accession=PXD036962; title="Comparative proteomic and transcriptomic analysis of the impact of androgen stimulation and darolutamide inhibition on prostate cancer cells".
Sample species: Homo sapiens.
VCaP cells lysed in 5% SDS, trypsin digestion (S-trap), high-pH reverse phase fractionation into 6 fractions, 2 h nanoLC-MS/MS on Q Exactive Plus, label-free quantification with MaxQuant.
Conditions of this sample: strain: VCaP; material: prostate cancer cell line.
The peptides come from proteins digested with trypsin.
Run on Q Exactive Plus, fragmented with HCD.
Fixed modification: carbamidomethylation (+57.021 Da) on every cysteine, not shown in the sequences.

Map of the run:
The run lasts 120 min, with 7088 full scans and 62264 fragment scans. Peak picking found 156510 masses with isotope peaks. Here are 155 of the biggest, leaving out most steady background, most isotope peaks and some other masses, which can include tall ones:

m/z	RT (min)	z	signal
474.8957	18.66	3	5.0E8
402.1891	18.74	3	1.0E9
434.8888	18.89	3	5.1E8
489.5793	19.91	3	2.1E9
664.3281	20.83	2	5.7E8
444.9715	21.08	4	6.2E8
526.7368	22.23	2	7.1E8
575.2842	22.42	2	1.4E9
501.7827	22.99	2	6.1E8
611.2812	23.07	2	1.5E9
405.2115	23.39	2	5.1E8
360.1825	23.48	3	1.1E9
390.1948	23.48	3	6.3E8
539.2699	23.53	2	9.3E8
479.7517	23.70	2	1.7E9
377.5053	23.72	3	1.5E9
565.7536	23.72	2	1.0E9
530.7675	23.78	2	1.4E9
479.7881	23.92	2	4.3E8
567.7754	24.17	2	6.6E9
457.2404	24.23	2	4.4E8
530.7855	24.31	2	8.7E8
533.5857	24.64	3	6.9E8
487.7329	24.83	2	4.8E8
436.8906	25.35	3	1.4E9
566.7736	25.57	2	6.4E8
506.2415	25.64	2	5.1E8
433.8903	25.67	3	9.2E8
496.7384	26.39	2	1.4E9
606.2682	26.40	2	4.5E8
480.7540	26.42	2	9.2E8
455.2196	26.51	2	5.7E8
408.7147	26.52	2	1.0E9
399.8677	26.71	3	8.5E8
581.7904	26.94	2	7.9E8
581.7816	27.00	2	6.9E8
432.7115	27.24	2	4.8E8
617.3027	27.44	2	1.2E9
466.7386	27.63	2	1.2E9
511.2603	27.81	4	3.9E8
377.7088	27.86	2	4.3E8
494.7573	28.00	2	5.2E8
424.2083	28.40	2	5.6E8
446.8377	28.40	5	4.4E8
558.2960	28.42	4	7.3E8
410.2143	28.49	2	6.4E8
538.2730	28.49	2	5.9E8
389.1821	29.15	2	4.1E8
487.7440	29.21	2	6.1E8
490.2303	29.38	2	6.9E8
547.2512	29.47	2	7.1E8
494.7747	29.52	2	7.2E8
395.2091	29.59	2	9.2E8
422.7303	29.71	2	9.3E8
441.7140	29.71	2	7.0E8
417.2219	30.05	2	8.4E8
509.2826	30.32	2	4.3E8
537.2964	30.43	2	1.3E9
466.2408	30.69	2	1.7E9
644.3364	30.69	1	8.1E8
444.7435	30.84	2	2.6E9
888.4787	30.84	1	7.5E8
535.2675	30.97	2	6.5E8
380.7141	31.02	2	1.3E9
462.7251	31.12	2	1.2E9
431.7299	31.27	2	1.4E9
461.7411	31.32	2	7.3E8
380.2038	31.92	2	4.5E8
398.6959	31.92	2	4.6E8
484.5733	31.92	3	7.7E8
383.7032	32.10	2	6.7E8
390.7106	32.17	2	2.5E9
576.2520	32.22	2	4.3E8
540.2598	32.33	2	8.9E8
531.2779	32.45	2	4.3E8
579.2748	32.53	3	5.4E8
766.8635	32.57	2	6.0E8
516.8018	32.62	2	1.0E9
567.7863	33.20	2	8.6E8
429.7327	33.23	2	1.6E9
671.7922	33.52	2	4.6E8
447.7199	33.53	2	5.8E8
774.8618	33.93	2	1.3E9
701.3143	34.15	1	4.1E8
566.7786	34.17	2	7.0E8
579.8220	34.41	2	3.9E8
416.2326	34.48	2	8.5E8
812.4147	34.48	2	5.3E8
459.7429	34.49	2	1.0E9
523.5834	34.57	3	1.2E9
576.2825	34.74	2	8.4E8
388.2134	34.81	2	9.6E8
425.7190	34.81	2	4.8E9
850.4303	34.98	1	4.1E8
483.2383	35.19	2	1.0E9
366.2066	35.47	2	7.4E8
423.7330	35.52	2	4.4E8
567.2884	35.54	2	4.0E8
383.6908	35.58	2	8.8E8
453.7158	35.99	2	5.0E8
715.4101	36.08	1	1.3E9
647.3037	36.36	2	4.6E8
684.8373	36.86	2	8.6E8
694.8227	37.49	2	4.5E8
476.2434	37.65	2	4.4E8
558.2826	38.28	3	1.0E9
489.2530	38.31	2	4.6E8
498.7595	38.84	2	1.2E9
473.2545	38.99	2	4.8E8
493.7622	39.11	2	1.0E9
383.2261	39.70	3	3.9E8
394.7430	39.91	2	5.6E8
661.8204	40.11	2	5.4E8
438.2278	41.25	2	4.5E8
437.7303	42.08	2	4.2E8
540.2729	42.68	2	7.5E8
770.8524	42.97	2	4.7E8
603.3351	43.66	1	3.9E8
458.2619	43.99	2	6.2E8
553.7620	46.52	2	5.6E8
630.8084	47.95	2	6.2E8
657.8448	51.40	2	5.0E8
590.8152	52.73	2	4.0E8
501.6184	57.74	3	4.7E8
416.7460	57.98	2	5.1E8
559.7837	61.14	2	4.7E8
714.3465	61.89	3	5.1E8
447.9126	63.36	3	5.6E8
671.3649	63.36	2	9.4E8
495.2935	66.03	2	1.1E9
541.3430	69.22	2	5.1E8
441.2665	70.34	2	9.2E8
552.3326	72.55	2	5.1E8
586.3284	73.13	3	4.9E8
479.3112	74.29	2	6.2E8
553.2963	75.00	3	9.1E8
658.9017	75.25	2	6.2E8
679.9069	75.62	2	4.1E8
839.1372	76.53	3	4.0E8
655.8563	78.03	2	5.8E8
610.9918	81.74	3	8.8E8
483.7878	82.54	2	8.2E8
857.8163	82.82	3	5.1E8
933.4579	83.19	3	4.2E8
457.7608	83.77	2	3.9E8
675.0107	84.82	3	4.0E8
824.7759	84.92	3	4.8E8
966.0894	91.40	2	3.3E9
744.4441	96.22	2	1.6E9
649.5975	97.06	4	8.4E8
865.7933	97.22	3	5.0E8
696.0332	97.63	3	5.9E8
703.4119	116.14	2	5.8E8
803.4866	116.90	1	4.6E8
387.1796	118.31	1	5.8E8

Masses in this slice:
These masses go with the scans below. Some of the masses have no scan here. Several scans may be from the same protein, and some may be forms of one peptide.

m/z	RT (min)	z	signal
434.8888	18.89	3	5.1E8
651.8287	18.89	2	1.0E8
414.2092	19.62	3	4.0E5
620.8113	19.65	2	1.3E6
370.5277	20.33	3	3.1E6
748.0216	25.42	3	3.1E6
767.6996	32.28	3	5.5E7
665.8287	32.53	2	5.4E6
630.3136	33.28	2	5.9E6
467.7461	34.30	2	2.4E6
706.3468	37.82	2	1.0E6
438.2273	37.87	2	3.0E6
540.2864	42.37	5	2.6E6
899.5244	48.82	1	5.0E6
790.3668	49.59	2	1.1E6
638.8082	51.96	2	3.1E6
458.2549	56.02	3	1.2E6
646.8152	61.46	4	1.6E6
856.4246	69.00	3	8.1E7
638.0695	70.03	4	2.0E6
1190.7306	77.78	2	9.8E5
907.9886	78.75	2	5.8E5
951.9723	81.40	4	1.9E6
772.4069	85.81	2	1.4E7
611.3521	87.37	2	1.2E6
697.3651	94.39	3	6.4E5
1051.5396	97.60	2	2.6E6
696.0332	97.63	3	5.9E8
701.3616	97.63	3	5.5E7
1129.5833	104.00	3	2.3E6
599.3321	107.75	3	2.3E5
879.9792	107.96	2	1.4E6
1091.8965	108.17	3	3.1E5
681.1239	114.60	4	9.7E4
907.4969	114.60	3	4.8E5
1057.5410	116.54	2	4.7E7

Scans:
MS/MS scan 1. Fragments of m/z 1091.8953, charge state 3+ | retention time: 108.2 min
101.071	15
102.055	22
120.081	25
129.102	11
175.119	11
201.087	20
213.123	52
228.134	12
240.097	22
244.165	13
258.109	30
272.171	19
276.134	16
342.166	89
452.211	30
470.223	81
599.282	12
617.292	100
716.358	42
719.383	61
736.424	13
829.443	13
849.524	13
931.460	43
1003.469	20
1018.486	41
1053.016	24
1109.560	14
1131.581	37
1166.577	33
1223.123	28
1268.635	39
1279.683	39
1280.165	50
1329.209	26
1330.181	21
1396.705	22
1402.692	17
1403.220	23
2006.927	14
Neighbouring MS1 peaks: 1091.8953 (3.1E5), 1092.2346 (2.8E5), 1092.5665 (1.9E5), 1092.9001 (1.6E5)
Matched peaks: 101.071 immonium Q, 102.055 immonium E, 120.081 immonium F, 175.119 y1, 201.087 int(AE), 213.123 b2, 228.134 int(LN), 240.097 int(EQ-H2O), 258.109 int(EQ), 272.171 y2, 276.134 int(QF), 342.166 b3, 452.211 b4-H2O, 470.223 b4, 599.282 b5-H2O, 617.292 b5, 716.358 b6, 719.383 y6, 829.443 b7, 931.460 y8, 1018.486 y9, 1053.016 y18^2, 1109.560 y19^2, 1131.581 y10, 1166.577 y20^2, 1223.123 y21^2, 1268.635 y11, 1329.209 y23^2
Potential peptides:
1. (+27.99)-LAEQFVLLNLVYETTDKHLSPDGQYVPR (0.90)

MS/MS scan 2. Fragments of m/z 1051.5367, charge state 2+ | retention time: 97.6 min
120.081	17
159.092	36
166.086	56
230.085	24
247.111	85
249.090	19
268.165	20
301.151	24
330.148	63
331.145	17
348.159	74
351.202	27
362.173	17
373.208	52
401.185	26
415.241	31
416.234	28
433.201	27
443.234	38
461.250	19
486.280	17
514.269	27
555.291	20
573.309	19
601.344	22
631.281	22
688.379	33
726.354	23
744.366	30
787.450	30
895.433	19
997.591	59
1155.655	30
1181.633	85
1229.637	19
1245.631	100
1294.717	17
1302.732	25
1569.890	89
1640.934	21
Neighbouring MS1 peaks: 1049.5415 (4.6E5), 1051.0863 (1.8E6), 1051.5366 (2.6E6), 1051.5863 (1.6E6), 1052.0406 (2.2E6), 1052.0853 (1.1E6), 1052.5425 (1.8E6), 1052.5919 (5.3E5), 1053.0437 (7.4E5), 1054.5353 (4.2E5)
Matched peaks: 120.081 immonium F, 159.092 immonium W, 301.151 int(TQA), 351.202 y3, 601.344 y5, 688.379 y6, 726.354 b7-H2O, 744.366 b7, 787.450 y7, 1181.633 y11-CH4SO, 1245.631 y11, 1294.717 y12-CH4SO
Potential peptides:
1. ISGWTQALPDM(+15.99)VVSHLFGK (0.90)
Likely co-fragmented peptide: VM(+15.99)TIAPGLFGTPLLTSLPEK [z=2] - 247.111 b2, 348.159 b3, 373.208 y3, 997.591 y9, 1155.655 y11, 1302.732 y12, 1569.890 y15, 1640.934 y16

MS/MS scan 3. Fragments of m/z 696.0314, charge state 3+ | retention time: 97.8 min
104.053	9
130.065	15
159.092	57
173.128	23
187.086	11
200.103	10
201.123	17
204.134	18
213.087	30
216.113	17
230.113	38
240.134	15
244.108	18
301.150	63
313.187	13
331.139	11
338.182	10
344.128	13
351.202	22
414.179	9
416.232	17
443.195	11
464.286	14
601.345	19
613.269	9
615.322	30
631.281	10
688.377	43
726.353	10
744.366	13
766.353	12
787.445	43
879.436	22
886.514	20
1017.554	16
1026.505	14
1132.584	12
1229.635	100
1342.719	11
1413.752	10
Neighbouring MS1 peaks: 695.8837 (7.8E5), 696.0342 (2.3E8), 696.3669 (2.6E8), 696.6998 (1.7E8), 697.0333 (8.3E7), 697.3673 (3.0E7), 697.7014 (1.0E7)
Compared with scan 2, this peptide measures about 15.99 Da lighter. Recurring here: that scan's b7, y3, y5, y6 and y7. Moved by the same mass: scan 2's y11 to 1229.635.
Matched peaks: 104.053 immonium M, 159.092 immonium W, 173.128 a2, 200.103 int(QA), 201.123 b2, 204.134 y2, 213.087 int(PD), 216.113 int(GW-CO), 230.113 int(TQ), 240.134 b3-H2O, 244.108 int(GW), 301.150 int(TQA), 313.187 int(QAL), 331.139 int(SGW), 338.182 int(SHL), 344.128 int(PDM), 351.202 y3, 443.195 int(PDMV), 464.286 y4, 601.345 y5, 615.322 y11^2, 688.377 y6, 726.353 b7-H2O, 744.366 b7, 787.445 y7, 886.514 y8, 1017.554 y9, 1132.584 y10, 1229.635 y11, 1342.719 y12, 1413.752 y13
Potential peptides:
1. ISGWTQALPDMVVSHLFGK (0.99)

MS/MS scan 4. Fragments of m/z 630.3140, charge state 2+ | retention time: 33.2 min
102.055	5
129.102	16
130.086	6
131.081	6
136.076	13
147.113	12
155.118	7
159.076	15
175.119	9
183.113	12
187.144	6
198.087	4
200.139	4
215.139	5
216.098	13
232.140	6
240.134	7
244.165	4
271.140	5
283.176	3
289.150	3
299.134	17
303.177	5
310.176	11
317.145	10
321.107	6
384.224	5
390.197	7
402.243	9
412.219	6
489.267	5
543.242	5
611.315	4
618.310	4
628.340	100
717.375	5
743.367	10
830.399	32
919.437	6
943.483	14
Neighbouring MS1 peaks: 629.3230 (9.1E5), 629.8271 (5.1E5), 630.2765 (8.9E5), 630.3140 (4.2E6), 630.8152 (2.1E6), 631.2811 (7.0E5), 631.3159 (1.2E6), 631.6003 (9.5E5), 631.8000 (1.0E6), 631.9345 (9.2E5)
Matched peaks: 102.055 immonium E, 131.081 a2, 159.076 b2, 175.119 y1, 187.144 int(TL-CO), 198.087 b3-H2O, 215.139 int(TL), 216.098 b3, 289.150 a4, 299.134 b4-H2O, 303.177 y2, 317.145 b4, 402.243 y3, 412.219 b5-H2O, 611.315 y5-NH3, 628.340 y5, 743.367 y6, 830.399 y7, 943.483 y8
Potential peptides:
1. TGGTLSDPEVQR (0.99)

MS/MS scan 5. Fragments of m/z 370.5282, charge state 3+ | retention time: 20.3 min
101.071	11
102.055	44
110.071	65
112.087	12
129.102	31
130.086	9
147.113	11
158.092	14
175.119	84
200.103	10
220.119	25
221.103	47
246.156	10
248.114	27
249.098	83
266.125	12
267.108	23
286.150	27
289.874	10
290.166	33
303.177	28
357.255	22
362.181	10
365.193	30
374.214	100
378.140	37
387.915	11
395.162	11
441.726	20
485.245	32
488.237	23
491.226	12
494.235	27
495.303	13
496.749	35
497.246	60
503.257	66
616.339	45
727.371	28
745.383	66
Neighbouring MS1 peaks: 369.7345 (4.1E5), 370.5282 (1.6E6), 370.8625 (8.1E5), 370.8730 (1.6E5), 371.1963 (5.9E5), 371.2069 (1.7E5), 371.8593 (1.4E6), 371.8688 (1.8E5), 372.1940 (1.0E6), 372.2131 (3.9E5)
Matched peaks: 101.071 immonium Q, 102.055 immonium E, 110.071 immonium H, 112.087 immonium R-NH3, 158.092 y1-NH3, 175.119 y1, 200.103 int(AQ), 249.098 int(HE-H2O), 266.125 int(QH), 267.108 int(HE), 286.150 y2-NH3, 303.177 y2, 365.193 b3, 374.214 y3, 441.726 y7^2, 485.245 y4-H2O, 494.235 b4, 496.749 y8-H2O^2, 503.257 y4, 616.339 y5, 727.371 y6-H2O, 745.383 y6
Potential peptides:
1. VQHELEAQR (0.99)

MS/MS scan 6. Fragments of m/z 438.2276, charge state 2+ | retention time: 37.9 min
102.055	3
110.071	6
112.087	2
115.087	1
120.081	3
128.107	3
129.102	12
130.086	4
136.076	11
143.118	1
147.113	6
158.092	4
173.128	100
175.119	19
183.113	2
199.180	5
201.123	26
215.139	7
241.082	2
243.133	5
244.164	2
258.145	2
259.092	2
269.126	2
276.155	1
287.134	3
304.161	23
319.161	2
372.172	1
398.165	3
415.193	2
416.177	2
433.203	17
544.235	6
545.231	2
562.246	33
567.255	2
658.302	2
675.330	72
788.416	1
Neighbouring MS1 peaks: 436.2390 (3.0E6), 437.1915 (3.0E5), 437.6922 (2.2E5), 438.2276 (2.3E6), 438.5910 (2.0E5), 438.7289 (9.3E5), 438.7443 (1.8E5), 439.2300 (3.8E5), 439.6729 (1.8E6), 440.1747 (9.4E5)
Matched peaks: 102.055 immonium E, 112.087 immonium R-NH3, 158.092 y1-NH3, 173.128 a2, 175.119 y1, 183.113 b2-H2O, 201.123 b2, 215.139 int(LE-CO), 241.082 int(EE-H2O), 243.133 int(LE), 259.092 int(EE), 287.134 y2-NH3, 304.161 y2, 415.193 y3-H2O, 416.177 y3-NH3, 433.203 y3, 544.235 y4-H2O, 562.246 y4, 658.302 y5-NH3, 675.330 y5, 788.416 y6
Potential peptides:
1. SLLEEER (0.99)

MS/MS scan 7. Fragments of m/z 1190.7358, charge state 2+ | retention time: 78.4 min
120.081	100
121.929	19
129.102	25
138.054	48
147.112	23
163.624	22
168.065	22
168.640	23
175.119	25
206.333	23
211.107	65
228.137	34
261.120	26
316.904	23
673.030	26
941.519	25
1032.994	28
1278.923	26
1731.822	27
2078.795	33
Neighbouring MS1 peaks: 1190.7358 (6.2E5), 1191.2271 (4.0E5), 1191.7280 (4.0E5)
Matched peaks: none
Potential peptides: no peptide assigned

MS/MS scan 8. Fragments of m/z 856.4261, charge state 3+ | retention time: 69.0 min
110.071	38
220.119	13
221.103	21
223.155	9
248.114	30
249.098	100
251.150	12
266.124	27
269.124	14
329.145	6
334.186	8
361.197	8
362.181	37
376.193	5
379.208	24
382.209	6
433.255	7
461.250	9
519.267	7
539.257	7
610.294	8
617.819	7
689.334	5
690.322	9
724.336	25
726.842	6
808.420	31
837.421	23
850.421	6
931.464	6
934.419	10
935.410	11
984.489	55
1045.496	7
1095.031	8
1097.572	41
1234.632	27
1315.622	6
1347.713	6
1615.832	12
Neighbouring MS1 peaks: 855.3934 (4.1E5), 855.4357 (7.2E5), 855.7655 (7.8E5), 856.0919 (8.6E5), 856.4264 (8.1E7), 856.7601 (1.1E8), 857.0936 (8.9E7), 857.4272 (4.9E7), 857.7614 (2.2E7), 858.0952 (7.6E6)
Matched peaks: 110.071 immonium H, 223.155 int(HI-CO), 248.114 b2-H2O, 249.098 b2-NH3, 251.150 int(HI), 266.124 b2, 269.124 int(NPG), 329.145 int(VND), 361.197 b3-H2O, 362.181 b3-NH3, 376.193 y3, 379.208 b3, 382.209 int(PGNL), 461.250 b4-NH3, 519.267 int(PGNLH), 539.257 y4, 610.294 y5, 617.819 y10^2, 689.334 b6-H2O, 690.322 b6-NH3, 724.336 y6, 726.842 b13-H2O^2, 808.420 y14^2, 837.421 y7, 850.421 precursor-H2O^3, 934.419 b8-H2O, 935.410 b8-NH3, 984.489 y8, 1045.496 y18^2, 1095.031 y19^2, 1097.572 y9, 1234.632 y10, 1315.622 b12-H2O, 1347.713 y11, 1615.832 y14
Potential peptides:
1. QHIVNDMNPGNLHLFINAYNSR (0.99)

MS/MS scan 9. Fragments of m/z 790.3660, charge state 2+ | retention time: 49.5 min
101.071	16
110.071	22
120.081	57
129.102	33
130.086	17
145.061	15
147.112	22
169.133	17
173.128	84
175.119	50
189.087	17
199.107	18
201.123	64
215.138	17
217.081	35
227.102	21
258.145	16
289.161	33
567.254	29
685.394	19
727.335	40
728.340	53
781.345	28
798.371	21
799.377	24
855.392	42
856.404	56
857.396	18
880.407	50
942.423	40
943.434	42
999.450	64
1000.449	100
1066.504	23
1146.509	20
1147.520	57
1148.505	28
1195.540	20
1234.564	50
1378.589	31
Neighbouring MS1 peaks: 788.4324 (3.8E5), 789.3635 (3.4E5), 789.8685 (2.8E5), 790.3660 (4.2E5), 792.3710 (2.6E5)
Matched peaks: 175.119 y1, 189.087 a2, 217.081 b2, 289.161 y2, 567.254 y4, 781.345 y6, 799.377 b8, 880.407 y7, 1066.504 y9, 1195.540 y10
Potential peptides:
1. SEAPESVVVDYN(+0.98)NR (0.70)
2. SEAPESVVVDYNN(+0.98)R (0.25)
The site of the modification is ambiguous.

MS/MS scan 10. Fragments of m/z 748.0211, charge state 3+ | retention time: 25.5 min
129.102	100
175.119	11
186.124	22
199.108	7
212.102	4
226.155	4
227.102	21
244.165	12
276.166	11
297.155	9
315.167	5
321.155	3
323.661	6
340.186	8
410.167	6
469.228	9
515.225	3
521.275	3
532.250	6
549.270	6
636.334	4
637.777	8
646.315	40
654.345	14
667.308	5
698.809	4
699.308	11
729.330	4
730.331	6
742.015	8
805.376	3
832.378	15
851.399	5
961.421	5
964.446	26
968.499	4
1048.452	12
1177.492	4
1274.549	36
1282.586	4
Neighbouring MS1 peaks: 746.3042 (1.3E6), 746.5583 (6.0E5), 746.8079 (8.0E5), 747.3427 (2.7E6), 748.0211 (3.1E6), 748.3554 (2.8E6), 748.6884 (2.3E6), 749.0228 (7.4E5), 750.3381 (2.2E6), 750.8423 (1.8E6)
Matched peaks: 175.119 y1, 186.124 int(GK), 199.108 int(PE-CO), 226.155 int(KP), 227.102 int(PE), 276.166 y2, 297.155 b3-H2O, 315.167 b3, 323.661 y6^2, 340.186 int(PEI), 469.228 int(PEIE), 636.334 b6-H2O, 637.777 y12^2, 646.315 y6, 654.345 b6, 730.331 y14^2, 742.015 precursor-H2O^3, 832.378 y8, 851.399 y16^2, 961.421 y9, 964.446 y18^2, 968.499 b9, 1048.452 y10, 1177.492 y11, 1274.549 y12
Potential peptides:
1. EGKPEIEGKPESEGEPGSETR (0.99)

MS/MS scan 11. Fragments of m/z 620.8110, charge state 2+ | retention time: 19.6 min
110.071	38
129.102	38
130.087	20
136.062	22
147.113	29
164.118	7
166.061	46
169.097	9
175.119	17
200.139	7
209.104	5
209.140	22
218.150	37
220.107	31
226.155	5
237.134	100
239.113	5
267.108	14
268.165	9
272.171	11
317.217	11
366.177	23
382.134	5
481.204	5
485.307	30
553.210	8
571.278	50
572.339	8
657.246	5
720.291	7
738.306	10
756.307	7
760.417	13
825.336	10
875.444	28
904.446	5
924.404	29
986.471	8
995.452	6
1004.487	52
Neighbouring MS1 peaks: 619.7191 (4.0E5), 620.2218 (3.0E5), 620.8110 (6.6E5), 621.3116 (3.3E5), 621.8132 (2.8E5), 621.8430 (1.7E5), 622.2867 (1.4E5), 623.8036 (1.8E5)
Matched peaks: 110.071 immonium H, 129.102 y1-H2O, 130.087 y1-NH3, 147.113 y1, 169.097 int(PA), 200.139 y2-H2O, 209.140 a2, 218.150 y2, 237.134 b2, 239.113 int(HE-CO), 267.108 int(HE), 268.165 int(PAV), 317.217 y3, 366.177 b3, 382.134 int(HED), 481.204 b4, 485.307 y5, 571.278 y11^2, 572.339 y6, 738.306 b7-H2O, 756.307 b7, 760.417 y8, 875.444 y9, 924.404 b9, 986.471 y10-H2O, 1004.487 y10
Potential peptides:
1. VHEDSTSPAVAK (0.99)

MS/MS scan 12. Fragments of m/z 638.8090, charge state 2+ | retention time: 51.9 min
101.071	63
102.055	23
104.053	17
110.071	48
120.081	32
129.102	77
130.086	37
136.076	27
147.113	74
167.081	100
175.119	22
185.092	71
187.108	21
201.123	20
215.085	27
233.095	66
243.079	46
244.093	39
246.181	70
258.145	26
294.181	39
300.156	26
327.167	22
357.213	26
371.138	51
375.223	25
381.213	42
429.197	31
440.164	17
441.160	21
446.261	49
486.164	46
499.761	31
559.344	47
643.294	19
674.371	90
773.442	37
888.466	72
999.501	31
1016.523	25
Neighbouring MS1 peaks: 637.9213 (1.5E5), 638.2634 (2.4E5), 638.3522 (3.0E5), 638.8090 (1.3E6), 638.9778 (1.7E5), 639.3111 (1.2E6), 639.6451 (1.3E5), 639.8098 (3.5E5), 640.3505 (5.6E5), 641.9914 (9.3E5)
Matched peaks: 101.071 immonium Q, 102.055 a1, 104.053 immonium M, 129.102 y1-H2O, 130.086 y1-NH3, 147.113 y1, 233.095 a2, 243.079 b2-H2O, 244.093 int(QD), 246.181 y2, 300.156 int(DLA), 357.213 y3-H2O, 371.138 b3-H2O, 375.223 y3, 429.197 int(DLAE), 446.261 y4, 486.164 b4-H2O, 499.761 y9-H2O^2, 559.344 y5, 674.371 y6, 773.442 y7, 888.466 y8, 999.501 y9-NH3, 1016.523 y9
Potential peptides:
1. EMQDVDLAEVK (0.99)

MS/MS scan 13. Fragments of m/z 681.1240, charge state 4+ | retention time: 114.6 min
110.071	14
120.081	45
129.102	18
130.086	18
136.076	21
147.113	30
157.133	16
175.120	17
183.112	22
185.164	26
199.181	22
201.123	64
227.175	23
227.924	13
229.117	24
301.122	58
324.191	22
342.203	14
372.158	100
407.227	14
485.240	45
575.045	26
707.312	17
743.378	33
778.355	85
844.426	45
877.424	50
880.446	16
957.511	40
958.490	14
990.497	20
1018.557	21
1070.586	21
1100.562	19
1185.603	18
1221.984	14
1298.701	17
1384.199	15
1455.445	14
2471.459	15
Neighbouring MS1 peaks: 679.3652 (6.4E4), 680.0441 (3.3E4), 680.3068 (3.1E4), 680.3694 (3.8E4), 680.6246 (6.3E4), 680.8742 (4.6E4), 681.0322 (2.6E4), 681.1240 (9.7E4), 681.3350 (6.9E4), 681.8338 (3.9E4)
Matched peaks: 110.071 immonium H, 129.102 y1-H2O, 130.086 y1-NH3, 136.076 immonium Y, 147.113 y1, 201.123 a2, 229.117 b2, 324.191 b3-H2O, 342.203 b3, 407.227 y3, 743.378 y7, 844.426 y8, 957.511 y9, 1070.586 y10, 1298.701 y12
Potential peptides:
1. EVLAGDSVHSLLSILDIITGHAAPYK picked at isotope +2 (0.90)

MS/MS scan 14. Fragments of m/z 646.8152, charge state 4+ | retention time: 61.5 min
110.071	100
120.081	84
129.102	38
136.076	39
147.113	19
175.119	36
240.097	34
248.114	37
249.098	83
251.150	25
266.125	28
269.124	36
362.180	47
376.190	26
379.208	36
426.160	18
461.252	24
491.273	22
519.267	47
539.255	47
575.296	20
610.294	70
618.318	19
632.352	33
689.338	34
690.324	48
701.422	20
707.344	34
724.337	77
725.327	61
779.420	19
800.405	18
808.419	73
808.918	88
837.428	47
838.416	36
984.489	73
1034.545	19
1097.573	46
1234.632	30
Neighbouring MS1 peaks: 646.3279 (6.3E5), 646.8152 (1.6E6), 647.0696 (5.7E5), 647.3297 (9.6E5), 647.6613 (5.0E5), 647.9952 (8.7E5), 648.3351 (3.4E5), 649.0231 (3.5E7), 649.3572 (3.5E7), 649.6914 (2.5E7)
Against scan 8, this peptide measures about 16.98 Da heavier. The peaks in common include that scan's y4, y5, y6, y7, y8, y9, y10 and y14^2.
Matched peaks: 110.071 immonium H, 120.081 immonium F, 136.076 immonium Y, 175.119 y1, 248.114 b2-H2O, 249.098 b2-NH3, 251.150 int(HI), 266.125 b2, 269.124 int(PGN), 362.180 b3-NH3, 376.190 y3, 379.208 b3, 461.252 b4-NH3, 519.267 int(PGNLH), 539.255 y4, 575.296 b5-NH3, 610.294 y5, 632.352 int(PGNLHL), 689.338 b6-H2O, 690.324 b6-NH3, 707.344 b6, 724.337 y6, 808.419 y14^2, 808.918 y14^2 13C, 837.428 y7, 984.489 y8, 1097.573 y9, 1234.632 y10
Potential peptides:
1. QHIVNDM(+15.99)N(+0.98)PGNLHLFINAYNSR (0.60)
2. QHIVNDM(+15.99)NPGN(+0.98)LHLFINAYNSR (0.25)
3. QHIVNDM(+15.99)NPGNLHLFINAYNSR picked at isotope +1 (0.10)

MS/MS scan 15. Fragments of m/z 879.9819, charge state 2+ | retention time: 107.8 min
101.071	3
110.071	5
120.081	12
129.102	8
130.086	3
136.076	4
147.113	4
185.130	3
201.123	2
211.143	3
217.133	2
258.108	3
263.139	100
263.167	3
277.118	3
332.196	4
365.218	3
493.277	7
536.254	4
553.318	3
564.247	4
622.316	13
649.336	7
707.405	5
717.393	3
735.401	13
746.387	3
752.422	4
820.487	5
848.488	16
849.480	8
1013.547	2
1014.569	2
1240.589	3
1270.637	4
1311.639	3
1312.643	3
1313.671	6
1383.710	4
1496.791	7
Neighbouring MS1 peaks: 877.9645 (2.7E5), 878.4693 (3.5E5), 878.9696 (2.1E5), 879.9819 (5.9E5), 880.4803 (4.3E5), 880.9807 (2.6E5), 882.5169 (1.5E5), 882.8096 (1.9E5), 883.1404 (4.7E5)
Matched peaks: 101.071 immonium Q, 120.081 immonium F, 211.143 int(IP), 258.108 int(QE), 263.139 y2, 277.118 int(EF), 365.218 int(PPGL), 493.277 int(PPGLQ), 536.254 int(KEFM), 622.316 int(PPGLQE), 649.336 b5, 746.387 b6, 1013.547 b9, 1270.637 b11, 1383.710 b12, 1496.791 b13
Potential peptides:
1. LKEFMPPGLQELIPF (0.75)

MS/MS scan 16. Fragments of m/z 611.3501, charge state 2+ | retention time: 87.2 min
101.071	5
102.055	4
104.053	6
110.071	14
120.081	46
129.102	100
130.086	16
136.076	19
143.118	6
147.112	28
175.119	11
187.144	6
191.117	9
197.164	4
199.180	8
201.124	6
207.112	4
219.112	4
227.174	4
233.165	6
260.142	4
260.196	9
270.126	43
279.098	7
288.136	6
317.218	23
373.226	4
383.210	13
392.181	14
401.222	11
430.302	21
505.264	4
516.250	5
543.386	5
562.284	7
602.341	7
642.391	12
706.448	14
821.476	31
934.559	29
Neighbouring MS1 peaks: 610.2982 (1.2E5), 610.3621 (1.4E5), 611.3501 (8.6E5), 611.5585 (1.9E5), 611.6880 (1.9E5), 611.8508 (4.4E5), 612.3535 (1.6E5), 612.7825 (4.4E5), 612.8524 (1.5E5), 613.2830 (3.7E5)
Matched peaks: 104.053 immonium M, 129.102 y1-H2O, 130.086 y1-NH3, 136.076 immonium Y, 147.112 y1, 199.180 int(IL-CO), 227.174 int(IL), 260.142 a2, 260.196 y2, 270.126 b2-H2O, 279.098 int(DY), 288.136 b2, 317.218 y3, 373.226 a3, 383.210 b3-H2O, 392.181 int(LDY), 401.222 b3, 430.302 y4, 505.264 int(LDYI), 516.250 b4, 543.386 y5, 602.341 precursor-H2O^2, 706.448 y6, 821.476 y7, 934.559 y8
Potential peptides:
1. (+27.99)-MKLDYILGLK (0.85)

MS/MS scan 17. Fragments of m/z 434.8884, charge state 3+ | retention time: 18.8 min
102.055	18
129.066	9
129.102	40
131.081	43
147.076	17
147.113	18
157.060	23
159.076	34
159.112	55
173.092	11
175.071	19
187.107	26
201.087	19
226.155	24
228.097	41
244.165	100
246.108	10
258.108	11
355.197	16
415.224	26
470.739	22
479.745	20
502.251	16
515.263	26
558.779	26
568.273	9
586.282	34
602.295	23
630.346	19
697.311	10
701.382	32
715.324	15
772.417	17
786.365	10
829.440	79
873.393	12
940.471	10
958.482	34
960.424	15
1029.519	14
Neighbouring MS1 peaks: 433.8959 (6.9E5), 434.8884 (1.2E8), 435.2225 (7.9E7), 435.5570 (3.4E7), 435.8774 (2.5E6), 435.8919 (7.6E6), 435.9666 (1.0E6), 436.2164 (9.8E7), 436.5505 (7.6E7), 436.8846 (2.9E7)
Matched peaks: 102.055 immonium E, 129.066 int(GA), 129.102 y1-H2O, 131.081 int(SA-CO), 147.076 int(SS-CO), 147.113 y1, 157.060 int(SS-H2O), 159.076 int(SA), 159.112 a2, 173.092 int(AE-CO), 175.071 int(SS), 187.107 b2, 201.087 int(AE), 226.155 y2-H2O, 228.097 int(SSA-H2O), 244.165 y2, 246.108 int(SSA), 258.108 int(AEG), 355.197 y3-H2O, 415.224 y8^2, 470.739 y9-H2O^2, 479.745 y9^2, 502.251 y4, 515.263 y10^2, 558.779 y11^2, 602.295 y12^2, 630.346 y5, 701.382 y6, 772.417 y7, 829.440 y8, 940.471 y9-H2O, 958.482 y9, 1029.519 y10
Potential peptides:
1. VSSAEGAAKEEPK (0.99)

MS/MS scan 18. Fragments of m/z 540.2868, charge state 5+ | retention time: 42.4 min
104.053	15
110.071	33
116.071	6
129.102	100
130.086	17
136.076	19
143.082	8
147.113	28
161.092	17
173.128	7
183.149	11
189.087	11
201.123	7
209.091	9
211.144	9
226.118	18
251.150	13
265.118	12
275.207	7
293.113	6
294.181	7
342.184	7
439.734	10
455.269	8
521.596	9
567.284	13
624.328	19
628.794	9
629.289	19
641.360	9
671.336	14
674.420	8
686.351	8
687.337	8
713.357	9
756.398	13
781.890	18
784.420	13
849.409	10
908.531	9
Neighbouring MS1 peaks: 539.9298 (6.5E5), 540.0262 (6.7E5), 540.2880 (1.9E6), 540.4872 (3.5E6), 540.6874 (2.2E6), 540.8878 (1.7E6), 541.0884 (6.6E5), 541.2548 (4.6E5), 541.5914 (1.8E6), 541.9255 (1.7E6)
Matched peaks: 104.053 immonium M, 110.071 immonium H, 129.102 y1-H2O, 130.086 y1-NH3, 147.113 y1, 161.092 a2, 183.149 int(PL-CO), 189.087 b2, 211.144 int(PL), 251.150 int(IH), 275.207 y2, 342.184 int(PLM), 455.269 int(PLMI), 521.596 y13^3, 567.284 y14^3, 641.360 b6, 674.420 y6, 686.351 y17^3, 713.357 y12^2, 756.398 y19^3, 781.890 y13^2, 908.531 y8
Potential peptides:
1. TSNKPLMIIHHLDECPHSQALKK (0.90)

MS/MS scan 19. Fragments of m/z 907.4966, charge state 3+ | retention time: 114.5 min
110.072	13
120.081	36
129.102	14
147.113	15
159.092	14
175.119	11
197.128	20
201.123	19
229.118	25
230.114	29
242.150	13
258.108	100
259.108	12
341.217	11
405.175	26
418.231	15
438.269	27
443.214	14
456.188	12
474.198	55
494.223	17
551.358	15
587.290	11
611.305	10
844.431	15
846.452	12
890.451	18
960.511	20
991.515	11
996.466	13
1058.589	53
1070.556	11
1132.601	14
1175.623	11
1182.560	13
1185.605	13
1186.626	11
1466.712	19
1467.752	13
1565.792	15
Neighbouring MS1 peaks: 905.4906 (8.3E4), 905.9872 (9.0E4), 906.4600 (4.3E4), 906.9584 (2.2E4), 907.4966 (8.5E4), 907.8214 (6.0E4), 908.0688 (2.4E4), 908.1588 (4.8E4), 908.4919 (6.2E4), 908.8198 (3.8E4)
Matched peaks: 110.072 immonium H, 129.102 y1-H2O, 147.113 y1, 201.123 a2, 229.118 b2, 844.431 y8, 890.451 b9-H2O, 1185.605 y11
Potential peptides:
1. EVLAGDSVHSLLSILDIITGHAAPYK picked at isotope +1 (0.50)

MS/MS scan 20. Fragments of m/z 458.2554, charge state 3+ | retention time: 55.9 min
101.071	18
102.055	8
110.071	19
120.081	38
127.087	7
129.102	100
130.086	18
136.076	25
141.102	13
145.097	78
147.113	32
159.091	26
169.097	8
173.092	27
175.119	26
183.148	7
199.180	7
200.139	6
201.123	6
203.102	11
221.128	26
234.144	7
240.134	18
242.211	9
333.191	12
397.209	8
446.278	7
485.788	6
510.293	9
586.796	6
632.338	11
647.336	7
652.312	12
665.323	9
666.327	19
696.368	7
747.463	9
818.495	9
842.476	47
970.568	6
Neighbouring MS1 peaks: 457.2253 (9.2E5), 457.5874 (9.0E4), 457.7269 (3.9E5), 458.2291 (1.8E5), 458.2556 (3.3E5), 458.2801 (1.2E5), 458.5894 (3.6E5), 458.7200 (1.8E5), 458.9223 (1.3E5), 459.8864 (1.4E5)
Matched peaks: 102.055 immonium E, 129.102 y1-H2O, 130.086 y1-NH3, 145.097 a2, 147.113 y1, 159.091 immonium W, 173.092 b2, 333.191 y2, 397.209 int(PLGE), 446.278 y3, 485.788 y8^2, 510.293 int(PLGEL), 632.338 y5, 696.368 int(PLGELW), 842.476 y7, 970.568 y8
Potential peptides:
1. TATEKPLGELWK (0.99)

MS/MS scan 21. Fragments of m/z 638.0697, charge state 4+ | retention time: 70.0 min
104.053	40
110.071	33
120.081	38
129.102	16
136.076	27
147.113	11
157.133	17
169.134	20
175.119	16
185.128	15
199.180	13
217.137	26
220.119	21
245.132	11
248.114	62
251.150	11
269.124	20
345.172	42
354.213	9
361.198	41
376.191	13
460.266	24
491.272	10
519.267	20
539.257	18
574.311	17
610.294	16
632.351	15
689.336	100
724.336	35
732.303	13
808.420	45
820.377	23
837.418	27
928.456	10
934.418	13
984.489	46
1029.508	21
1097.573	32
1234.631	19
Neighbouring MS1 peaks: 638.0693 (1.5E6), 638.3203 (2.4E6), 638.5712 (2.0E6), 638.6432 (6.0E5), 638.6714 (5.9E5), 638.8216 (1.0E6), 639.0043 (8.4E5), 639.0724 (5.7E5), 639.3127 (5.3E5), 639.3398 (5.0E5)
Compared with scan 8, the neutral mass is about 18.01 Da lighter. Recurring here: scan 8's y4, y5, y6, y7, y8, y9, y10 and y14^2.
Matched peaks: 104.053 immonium M, 110.071 immonium H, 120.081 immonium F, 136.076 immonium Y, 175.119 y1, 248.114 b2-H2O, 251.150 int(HI), 269.124 int(NPG), 345.172 b6^2, 361.198 b3-H2O, 376.191 y3, 460.266 b4-H2O, 519.267 int(PGNLH), 539.257 y4, 574.311 b5-H2O, 610.294 y5, 632.351 int(PGNLHL), 689.336 b6, 724.336 y6, 808.420 y14^2, 820.377 b7, 837.418 y7, 934.418 b8, 984.489 y8, 1097.573 y9, 1234.631 y10
Potential peptides:
1. QHIVND(-18.01)MNPGNLHLFINAYNSR (0.70)

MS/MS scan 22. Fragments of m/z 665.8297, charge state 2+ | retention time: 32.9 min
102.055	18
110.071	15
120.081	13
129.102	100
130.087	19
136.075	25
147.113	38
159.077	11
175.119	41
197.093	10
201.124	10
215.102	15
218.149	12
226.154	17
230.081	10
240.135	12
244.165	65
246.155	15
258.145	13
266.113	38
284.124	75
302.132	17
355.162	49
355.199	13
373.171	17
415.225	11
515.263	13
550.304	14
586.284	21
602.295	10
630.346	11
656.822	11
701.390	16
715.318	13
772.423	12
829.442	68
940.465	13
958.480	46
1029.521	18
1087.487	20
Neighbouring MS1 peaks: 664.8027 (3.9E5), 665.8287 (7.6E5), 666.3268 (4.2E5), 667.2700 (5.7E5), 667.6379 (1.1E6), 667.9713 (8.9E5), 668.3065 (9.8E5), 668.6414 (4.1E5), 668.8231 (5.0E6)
Against scan 17, this peptide measures about 28.00 Da heavier. The peaks in common include scan 17's y5, y7, y8, y8^2, y9, y10, y10^2 and y12^2. Shifted by that mass: scan 17's b2 to 215.102.
Matched peaks: 102.055 immonium E, 129.102 y1-H2O, 130.087 y1-NH3, 147.113 y1, 159.077 int(SA), 197.093 b2-H2O, 215.102 b2, 226.154 y2-H2O, 240.135 int(KE-H2O), 244.165 y2, 258.145 int(KE), 284.124 b3-H2O, 302.132 b3, 355.162 b4-H2O, 355.199 y3-H2O, 373.171 b4, 415.225 y8^2, 515.263 y10^2, 602.295 y12^2, 630.346 y5, 656.822 precursor-H2O^2, 772.423 y7, 829.442 y8, 940.465 y9-H2O, 958.480 y9, 1029.521 y10, 1087.487 b11
Potential peptides:
1. (+27.99)-VSSAEGAAKEEPK (0.90)

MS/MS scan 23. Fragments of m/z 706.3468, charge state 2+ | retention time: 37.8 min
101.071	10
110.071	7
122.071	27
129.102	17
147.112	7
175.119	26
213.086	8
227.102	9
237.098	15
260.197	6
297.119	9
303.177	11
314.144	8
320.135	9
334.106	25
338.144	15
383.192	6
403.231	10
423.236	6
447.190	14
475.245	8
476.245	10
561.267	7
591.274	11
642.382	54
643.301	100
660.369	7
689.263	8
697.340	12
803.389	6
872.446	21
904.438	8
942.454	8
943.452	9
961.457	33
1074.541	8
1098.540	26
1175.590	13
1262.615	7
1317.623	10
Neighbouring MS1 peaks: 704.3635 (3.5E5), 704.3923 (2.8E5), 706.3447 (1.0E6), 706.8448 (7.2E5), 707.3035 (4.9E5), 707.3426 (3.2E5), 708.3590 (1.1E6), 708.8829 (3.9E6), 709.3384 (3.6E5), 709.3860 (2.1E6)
Matched peaks: 101.071 a1, 175.119 y1, 297.119 b3-NH3, 314.144 b3, 660.369 y6, 697.340 precursor-H2O^2, 872.446 y8, 1098.540 y10
Potential peptides:
1. QGQPEPDATELAR (0.90)

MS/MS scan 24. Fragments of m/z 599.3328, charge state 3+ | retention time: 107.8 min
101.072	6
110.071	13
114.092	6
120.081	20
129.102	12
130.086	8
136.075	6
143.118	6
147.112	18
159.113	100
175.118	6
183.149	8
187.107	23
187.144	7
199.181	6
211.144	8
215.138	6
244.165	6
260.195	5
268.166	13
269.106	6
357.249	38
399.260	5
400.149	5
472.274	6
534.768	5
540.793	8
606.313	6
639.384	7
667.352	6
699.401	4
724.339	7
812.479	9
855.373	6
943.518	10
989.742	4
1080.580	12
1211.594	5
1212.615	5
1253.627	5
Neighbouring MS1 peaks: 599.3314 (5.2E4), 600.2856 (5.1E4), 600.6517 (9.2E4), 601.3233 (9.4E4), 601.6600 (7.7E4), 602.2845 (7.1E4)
Matched peaks: 101.072 immonium Q, 110.071 immonium H, 129.102 y1-H2O, 130.086 y1-NH3, 147.112 y1, 159.113 a2, 183.149 int(PL-CO), 187.107 b2, 187.144 int(TL-CO), 211.144 int(PL), 215.138 int(TL), 260.195 y2, 269.106 int(MH), 357.249 y3, 399.260 int(ATLL), 472.274 b5, 540.793 y9^2, 606.313 y10^2, 699.401 y6, 812.479 y7, 943.518 y8, 1080.580 y9
Potential peptides:
1. SVATLLMHMLQVDPLK (0.99)

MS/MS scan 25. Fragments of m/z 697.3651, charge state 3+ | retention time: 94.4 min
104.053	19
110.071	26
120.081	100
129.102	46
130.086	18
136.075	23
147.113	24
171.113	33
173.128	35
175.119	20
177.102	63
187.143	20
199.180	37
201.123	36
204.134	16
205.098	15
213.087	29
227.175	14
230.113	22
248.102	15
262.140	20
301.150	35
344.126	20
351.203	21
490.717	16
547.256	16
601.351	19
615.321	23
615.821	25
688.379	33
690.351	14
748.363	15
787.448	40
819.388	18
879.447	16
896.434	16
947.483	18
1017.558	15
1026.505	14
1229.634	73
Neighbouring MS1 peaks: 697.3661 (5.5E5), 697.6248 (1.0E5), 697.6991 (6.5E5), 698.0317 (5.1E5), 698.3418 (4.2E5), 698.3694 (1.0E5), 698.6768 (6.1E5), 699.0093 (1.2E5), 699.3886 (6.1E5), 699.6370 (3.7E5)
Against scan 3, the neutral mass is about 4.00 Da heavier. The peaks in common include that scan's y2, y3, y5, y6, y7, y9, y11 and y11^2. Shifted by that mass: that scan's b7 to 748.363.
Matched peaks: 104.053 immonium M, 110.071 immonium H, 120.081 immonium F, 129.102 y1-H2O, 130.086 y1-NH3, 147.113 y1, 173.128 a2, 177.102 int(FG-CO), 201.123 b2, 204.134 y2, 205.098 int(FG), 213.087 int(PD), 230.113 int(TQ), 248.102 int(GW(+3.99)), 301.150 int(TQA), 344.126 int(PDM), 351.203 y3, 601.351 y5, 615.321 y11^2, 615.821 y11^2 13C, 688.379 y6, 748.363 b7, 787.448 y7, 1017.558 y9, 1229.634 y11
Potential peptides:
1. ISGW(+3.99)TQALPDMVVSHLFGK (0.75)

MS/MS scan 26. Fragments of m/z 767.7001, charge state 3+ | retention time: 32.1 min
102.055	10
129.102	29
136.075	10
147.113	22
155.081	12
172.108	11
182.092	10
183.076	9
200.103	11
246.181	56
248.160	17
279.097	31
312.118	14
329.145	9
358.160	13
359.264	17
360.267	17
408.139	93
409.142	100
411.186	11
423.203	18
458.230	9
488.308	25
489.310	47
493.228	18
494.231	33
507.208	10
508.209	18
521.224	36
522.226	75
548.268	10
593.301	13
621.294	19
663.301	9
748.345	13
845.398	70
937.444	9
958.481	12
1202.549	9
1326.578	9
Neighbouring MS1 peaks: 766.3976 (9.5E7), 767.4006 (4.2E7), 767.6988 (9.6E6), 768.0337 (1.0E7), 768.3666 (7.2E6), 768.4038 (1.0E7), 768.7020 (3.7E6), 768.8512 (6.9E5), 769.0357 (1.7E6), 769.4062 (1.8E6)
Matched peaks: 102.055 immonium E, 129.102 y1-H2O, 147.113 y1, 172.108 a2, 182.092 b2-H2O, 183.076 b2-NH3, 200.103 b2, 248.160 y2, 312.118 b3-NH3, 329.145 b3, 358.160 int(EDL), 411.186 b4-NH3, 423.203 y8^2, 548.268 y5, 663.301 b12-H2O^2, 748.345 y7, 845.398 y8, 937.444 y17^2, 958.481 y9, 1202.549 y11, 1326.578 b12-NH3
Potential peptides:
1. QAEVANQETKEDLPAENGETK (0.99)

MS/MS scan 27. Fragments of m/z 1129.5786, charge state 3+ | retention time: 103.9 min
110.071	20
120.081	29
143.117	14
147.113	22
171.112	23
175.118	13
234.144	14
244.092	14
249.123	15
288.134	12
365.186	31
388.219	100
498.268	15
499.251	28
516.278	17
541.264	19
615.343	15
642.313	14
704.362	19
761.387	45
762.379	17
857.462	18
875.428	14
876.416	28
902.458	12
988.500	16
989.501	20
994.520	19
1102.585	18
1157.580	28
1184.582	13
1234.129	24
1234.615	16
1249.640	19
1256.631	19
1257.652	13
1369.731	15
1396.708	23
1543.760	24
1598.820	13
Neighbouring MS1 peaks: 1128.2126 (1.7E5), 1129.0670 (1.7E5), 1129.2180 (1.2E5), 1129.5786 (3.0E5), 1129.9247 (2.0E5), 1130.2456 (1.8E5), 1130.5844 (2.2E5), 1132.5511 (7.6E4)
Matched peaks: 110.071 immonium H, 120.081 immonium F, 147.113 y1, 244.092 int(QD), 249.123 b2, 288.134 b3-H2O, 388.219 y4, 498.268 y5-H2O, 499.251 y5-NH3, 516.278 y5, 615.343 y6, 857.462 y8, 902.458 b9-H2O, 994.520 y9, 1157.580 y10, 1184.582 y21^2, 1234.129 y22^2, 1256.631 b23-H2O^2, 1369.731 y12
Potential peptides:
1. FTGSELATLVNNLN(+0.98)DAQDIIVYHELVQPSGK (0.25)
2. FTGSELATLVNN(+0.98)LNDAQDIIVYHELVQPSGK (0.25)
3. FTGSELATLVN(+0.98)NLNDAQDIIVYHELVQPSGK (0.25)
The site of the modification is ambiguous.

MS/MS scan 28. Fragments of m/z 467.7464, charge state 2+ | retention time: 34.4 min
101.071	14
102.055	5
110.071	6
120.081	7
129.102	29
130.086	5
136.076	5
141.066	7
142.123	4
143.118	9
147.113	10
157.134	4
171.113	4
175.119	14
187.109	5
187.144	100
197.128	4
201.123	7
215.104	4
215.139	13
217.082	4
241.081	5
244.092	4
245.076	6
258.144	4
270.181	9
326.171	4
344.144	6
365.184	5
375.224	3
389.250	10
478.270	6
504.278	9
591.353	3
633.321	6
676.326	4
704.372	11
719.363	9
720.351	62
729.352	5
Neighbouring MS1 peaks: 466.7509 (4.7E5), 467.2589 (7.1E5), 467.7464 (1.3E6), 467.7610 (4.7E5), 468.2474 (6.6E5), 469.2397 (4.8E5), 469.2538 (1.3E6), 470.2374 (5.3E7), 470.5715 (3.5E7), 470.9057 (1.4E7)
Matched peaks: 102.055 immonium E, 175.119 y1, 187.144 a2, 197.128 b2-H2O, 201.123 int(IS), 215.139 b2, 217.082 int(SE), 245.076 int(ED), 389.250 y3, 504.278 y4, 633.321 y5, 720.351 y6
Potential peptides:
1. TISEDTIR (0.95)

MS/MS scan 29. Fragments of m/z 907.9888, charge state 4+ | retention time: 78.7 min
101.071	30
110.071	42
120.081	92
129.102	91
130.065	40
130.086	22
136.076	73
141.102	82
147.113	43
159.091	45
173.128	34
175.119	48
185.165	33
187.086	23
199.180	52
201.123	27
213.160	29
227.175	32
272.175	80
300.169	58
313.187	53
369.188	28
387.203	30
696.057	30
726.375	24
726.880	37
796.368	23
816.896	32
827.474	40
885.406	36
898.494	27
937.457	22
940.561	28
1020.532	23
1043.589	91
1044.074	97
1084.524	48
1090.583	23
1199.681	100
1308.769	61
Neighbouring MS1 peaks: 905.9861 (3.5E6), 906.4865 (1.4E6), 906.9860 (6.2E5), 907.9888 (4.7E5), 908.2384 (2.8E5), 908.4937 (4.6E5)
Matched peaks: 101.071 immonium Q, 159.091 immonium W, 175.119 y1, 272.175 y2, 300.169 b2, 313.187 int(PSK), 387.203 b3, 696.057 y21^3, 827.474 y8, 940.561 y9, 1020.532 b30^3, 1043.589 y21^2, 1199.681 y24^2, 1308.769 y13
Potential peptides:
1. LWSLGQDDMAIPSKPPAASPEKPSALLGNSLALPR picked at isotope +1 (0.90)

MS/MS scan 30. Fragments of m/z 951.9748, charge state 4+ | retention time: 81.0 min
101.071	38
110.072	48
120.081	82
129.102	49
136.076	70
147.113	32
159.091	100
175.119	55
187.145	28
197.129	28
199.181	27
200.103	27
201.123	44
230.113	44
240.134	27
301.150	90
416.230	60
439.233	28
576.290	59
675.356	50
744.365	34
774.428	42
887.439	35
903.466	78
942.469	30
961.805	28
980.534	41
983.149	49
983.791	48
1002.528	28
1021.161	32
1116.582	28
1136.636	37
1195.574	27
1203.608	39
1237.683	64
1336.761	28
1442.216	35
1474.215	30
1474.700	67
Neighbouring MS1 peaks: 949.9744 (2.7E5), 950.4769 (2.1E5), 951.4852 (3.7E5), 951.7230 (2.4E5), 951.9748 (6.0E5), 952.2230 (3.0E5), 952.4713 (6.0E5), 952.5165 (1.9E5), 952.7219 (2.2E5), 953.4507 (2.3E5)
Matched peaks: 101.071 immonium Q, 110.072 immonium H, 120.081 immonium F, 136.076 immonium Y, 159.091 immonium W, 175.119 y1, 200.103 int(QA), 201.123 b2, 230.113 int(TQ), 240.134 b3-H2O, 301.150 int(TQA), 439.233 y3, 576.290 y4, 675.356 y5, 744.365 b7, 774.428 y6, 887.439 y30^4, 903.466 y7, 983.149 y25^3, 1002.528 y8, 1116.582 y9, 1195.574 y20^2, 1203.608 y10, 1442.216 y25-CH4SO^2, 1474.215 y25^2
Potential peptides:
1. ISGWTQALPDM(+15.99)VVSHLFGKEEMQSNVEVVHTYR picked at isotope +1 (0.75)
2. ISGWTQALPDMVVSHLFGKEEM(+15.99)QSNVEVVHTYR picked at isotope +1 (0.15)
The site of the modification is ambiguous.

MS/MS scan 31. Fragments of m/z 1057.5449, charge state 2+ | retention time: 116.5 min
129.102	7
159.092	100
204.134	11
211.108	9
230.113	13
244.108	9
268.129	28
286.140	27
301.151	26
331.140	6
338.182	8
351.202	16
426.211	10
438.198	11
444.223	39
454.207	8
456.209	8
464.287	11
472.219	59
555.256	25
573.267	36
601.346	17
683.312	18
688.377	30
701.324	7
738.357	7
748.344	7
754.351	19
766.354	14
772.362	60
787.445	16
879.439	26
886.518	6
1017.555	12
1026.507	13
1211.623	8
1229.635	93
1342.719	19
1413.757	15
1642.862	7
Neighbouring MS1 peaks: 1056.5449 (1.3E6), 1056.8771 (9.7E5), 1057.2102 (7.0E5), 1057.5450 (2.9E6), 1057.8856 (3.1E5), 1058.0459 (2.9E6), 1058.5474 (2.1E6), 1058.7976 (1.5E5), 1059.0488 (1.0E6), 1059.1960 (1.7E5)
Relative to scan 3, the neutral mass is about 28.00 Da heavier. The peaks in common include scan 3's y5, y6, y7, y8, y9, y11, y12 and y13. Moved by the same mass: scan 3's b7 to 772.362.
Matched peaks: 129.102 y1-H2O, 159.092 immonium W, 204.134 y2, 211.108 b2-H2O, 230.113 int(TQ), 244.108 int(GW), 268.129 b3-H2O, 286.140 b3, 301.151 int(TQA), 331.140 int(SGW), 338.182 int(SHL), 351.202 y3, 444.223 a4, 454.207 b4-H2O, 464.287 y4, 472.219 b4, 555.256 b5-H2O, 573.267 b5, 601.346 y5, 683.312 b6-H2O, 688.377 y6, 701.324 b6, 754.351 b7-H2O, 772.362 b7, 787.445 y7, 886.518 y8, 1017.555 y9, 1211.623 y11-H2O, 1229.635 y11, 1342.719 y12, 1413.757 y13, 1642.862 y15
Potential peptides:
1. (+27.99)-ISGWTQALPDMVVSHLFGK (0.90)

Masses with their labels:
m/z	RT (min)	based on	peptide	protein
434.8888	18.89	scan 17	VSSAEGAAKEEPK	HMGN1
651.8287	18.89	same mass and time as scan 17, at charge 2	VSSAEGAAKEEPK	HMGN1
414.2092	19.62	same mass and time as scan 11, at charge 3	VHEDSTSPAVAK	TACC2
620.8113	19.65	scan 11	VHEDSTSPAVAK	TACC2
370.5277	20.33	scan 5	VQHELEAQR	EVPL
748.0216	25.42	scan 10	EGKPEIEGKPESEGEPGSETR	TCEAL4
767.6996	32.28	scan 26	QAEVANQETKEDLPAENGETK	HMGN1
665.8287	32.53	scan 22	(+27.99)-VSSAEGAAKEEPK	HMGN1
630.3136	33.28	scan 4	TGGTLSDPEVQR	DENND1A
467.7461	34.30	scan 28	TISEDTIR	TSG101 (or a close relative)
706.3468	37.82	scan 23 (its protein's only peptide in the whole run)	QGQPEPDATELAR	SNAPC2 (rests on one peptide)
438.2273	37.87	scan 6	SLLEEER	EVPL (or a close relative)
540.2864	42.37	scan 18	TSNKPLMIIHHLDECPHSQALKK	AGR2
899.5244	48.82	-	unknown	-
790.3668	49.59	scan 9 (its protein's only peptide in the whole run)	SEAPESVVVDYN(+0.98)NR (site uncertain)	ZBTB10 (rests on one peptide)
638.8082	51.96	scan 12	EMQDVDLAEVK	NDRG1
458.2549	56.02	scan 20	TATEKPLGELWK	DTYMK
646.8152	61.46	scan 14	QHIVNDM(+15.99)N(+0.98)PGNLHLFINAYNSR (modification uncertain)	NDRG1
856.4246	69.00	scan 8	QHIVNDMNPGNLHLFINAYNSR	NDRG1
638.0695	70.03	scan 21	QHIVND(-18.01)MNPGNLHLFINAYNSR (uncertain)	NDRG1, if the peptide is right
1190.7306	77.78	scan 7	unknown	-
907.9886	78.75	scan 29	LWSLGQDDMAIPSKPPAASPEKPSALLGNSLALPR picked at isotope +1	DENND1A
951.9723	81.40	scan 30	ISGWTQALPDM(+15.99)VVSHLFGKEEMQSNVEVVHTYR picked at isotope +1 (site uncertain)	NDRG1
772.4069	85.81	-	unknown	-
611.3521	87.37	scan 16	(+27.99)-MKLDYILGLK	RPS9
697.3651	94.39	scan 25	ISGW(+3.99)TQALPDMVVSHLFGK (uncertain)	NDRG1, if the peptide is right
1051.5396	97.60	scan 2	ISGWTQALPDM(+15.99)VVSHLFGK	NDRG1
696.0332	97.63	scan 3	ISGWTQALPDMVVSHLFGK	NDRG1
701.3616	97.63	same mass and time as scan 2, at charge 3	ISGWTQALPDM(+15.99)VVSHLFGK	NDRG1
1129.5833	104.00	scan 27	FTGSELATLVNNLN(+0.98)DAQDIIVYHELVQPSGK (only a guess)	VLDLR, if the peptide is right
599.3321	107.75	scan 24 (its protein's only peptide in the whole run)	SVATLLMHMLQVDPLK	PRKAA2 (rests on one peptide)
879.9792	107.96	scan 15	LKEFMPPGLQELIPF (uncertain)	SARS1, if the peptide is right
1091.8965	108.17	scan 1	(+27.99)-LAEQFVLLNLVYETTDKHLSPDGQYVPR	AGR2
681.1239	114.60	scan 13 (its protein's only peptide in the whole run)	EVLAGDSVHSLLSILDIITGHAAPYK picked at isotope +2	PNPLA7 (rests on one peptide)
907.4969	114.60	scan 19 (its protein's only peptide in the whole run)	EVLAGDSVHSLLSILDIITGHAAPYK picked at isotope +1 (only a guess)	PNPLA7, if the peptide is right (rests on one peptide)
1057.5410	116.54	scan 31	(+27.99)-ISGWTQALPDMVVSHLFGK	NDRG1

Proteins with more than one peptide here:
- Scans 1 and 18: 2 peptides of Anterior gradient protein 2 homolog (AGR2, O95994). These scans cover residues 67-89 and 100-127 of its 175 residues.
- Scans 2, 3, 8, 12, 14, 30 and 31: 4 peptides of Protein NDRG1 (NDRG1, Q92597). These scans cover residues 4-14 and 180-234 of its 394 residues. Scans 21 and 25 may belong here too.
- Scans 4 and 29: 2 peptides of DENN domain-containing protein 1A (DENND1A, Q8TEH3). These scans cover residues 24-35 and 638-672 of its 1009 residues.
- Scans 5 and 6: 2 peptides of Envoplakin (EVPL, Q92817). These scans cover residues 931-939 and 1157-1163 of its 2033 residues. 1 of the peptides could also come from a close relative.
- Scans 17, 22 and 26: 2 peptides of Non-histone chromosomal protein HMG-14 (HMGN1, P05114). These scans cover residues 6-18 and 62-82 of its 100 residues.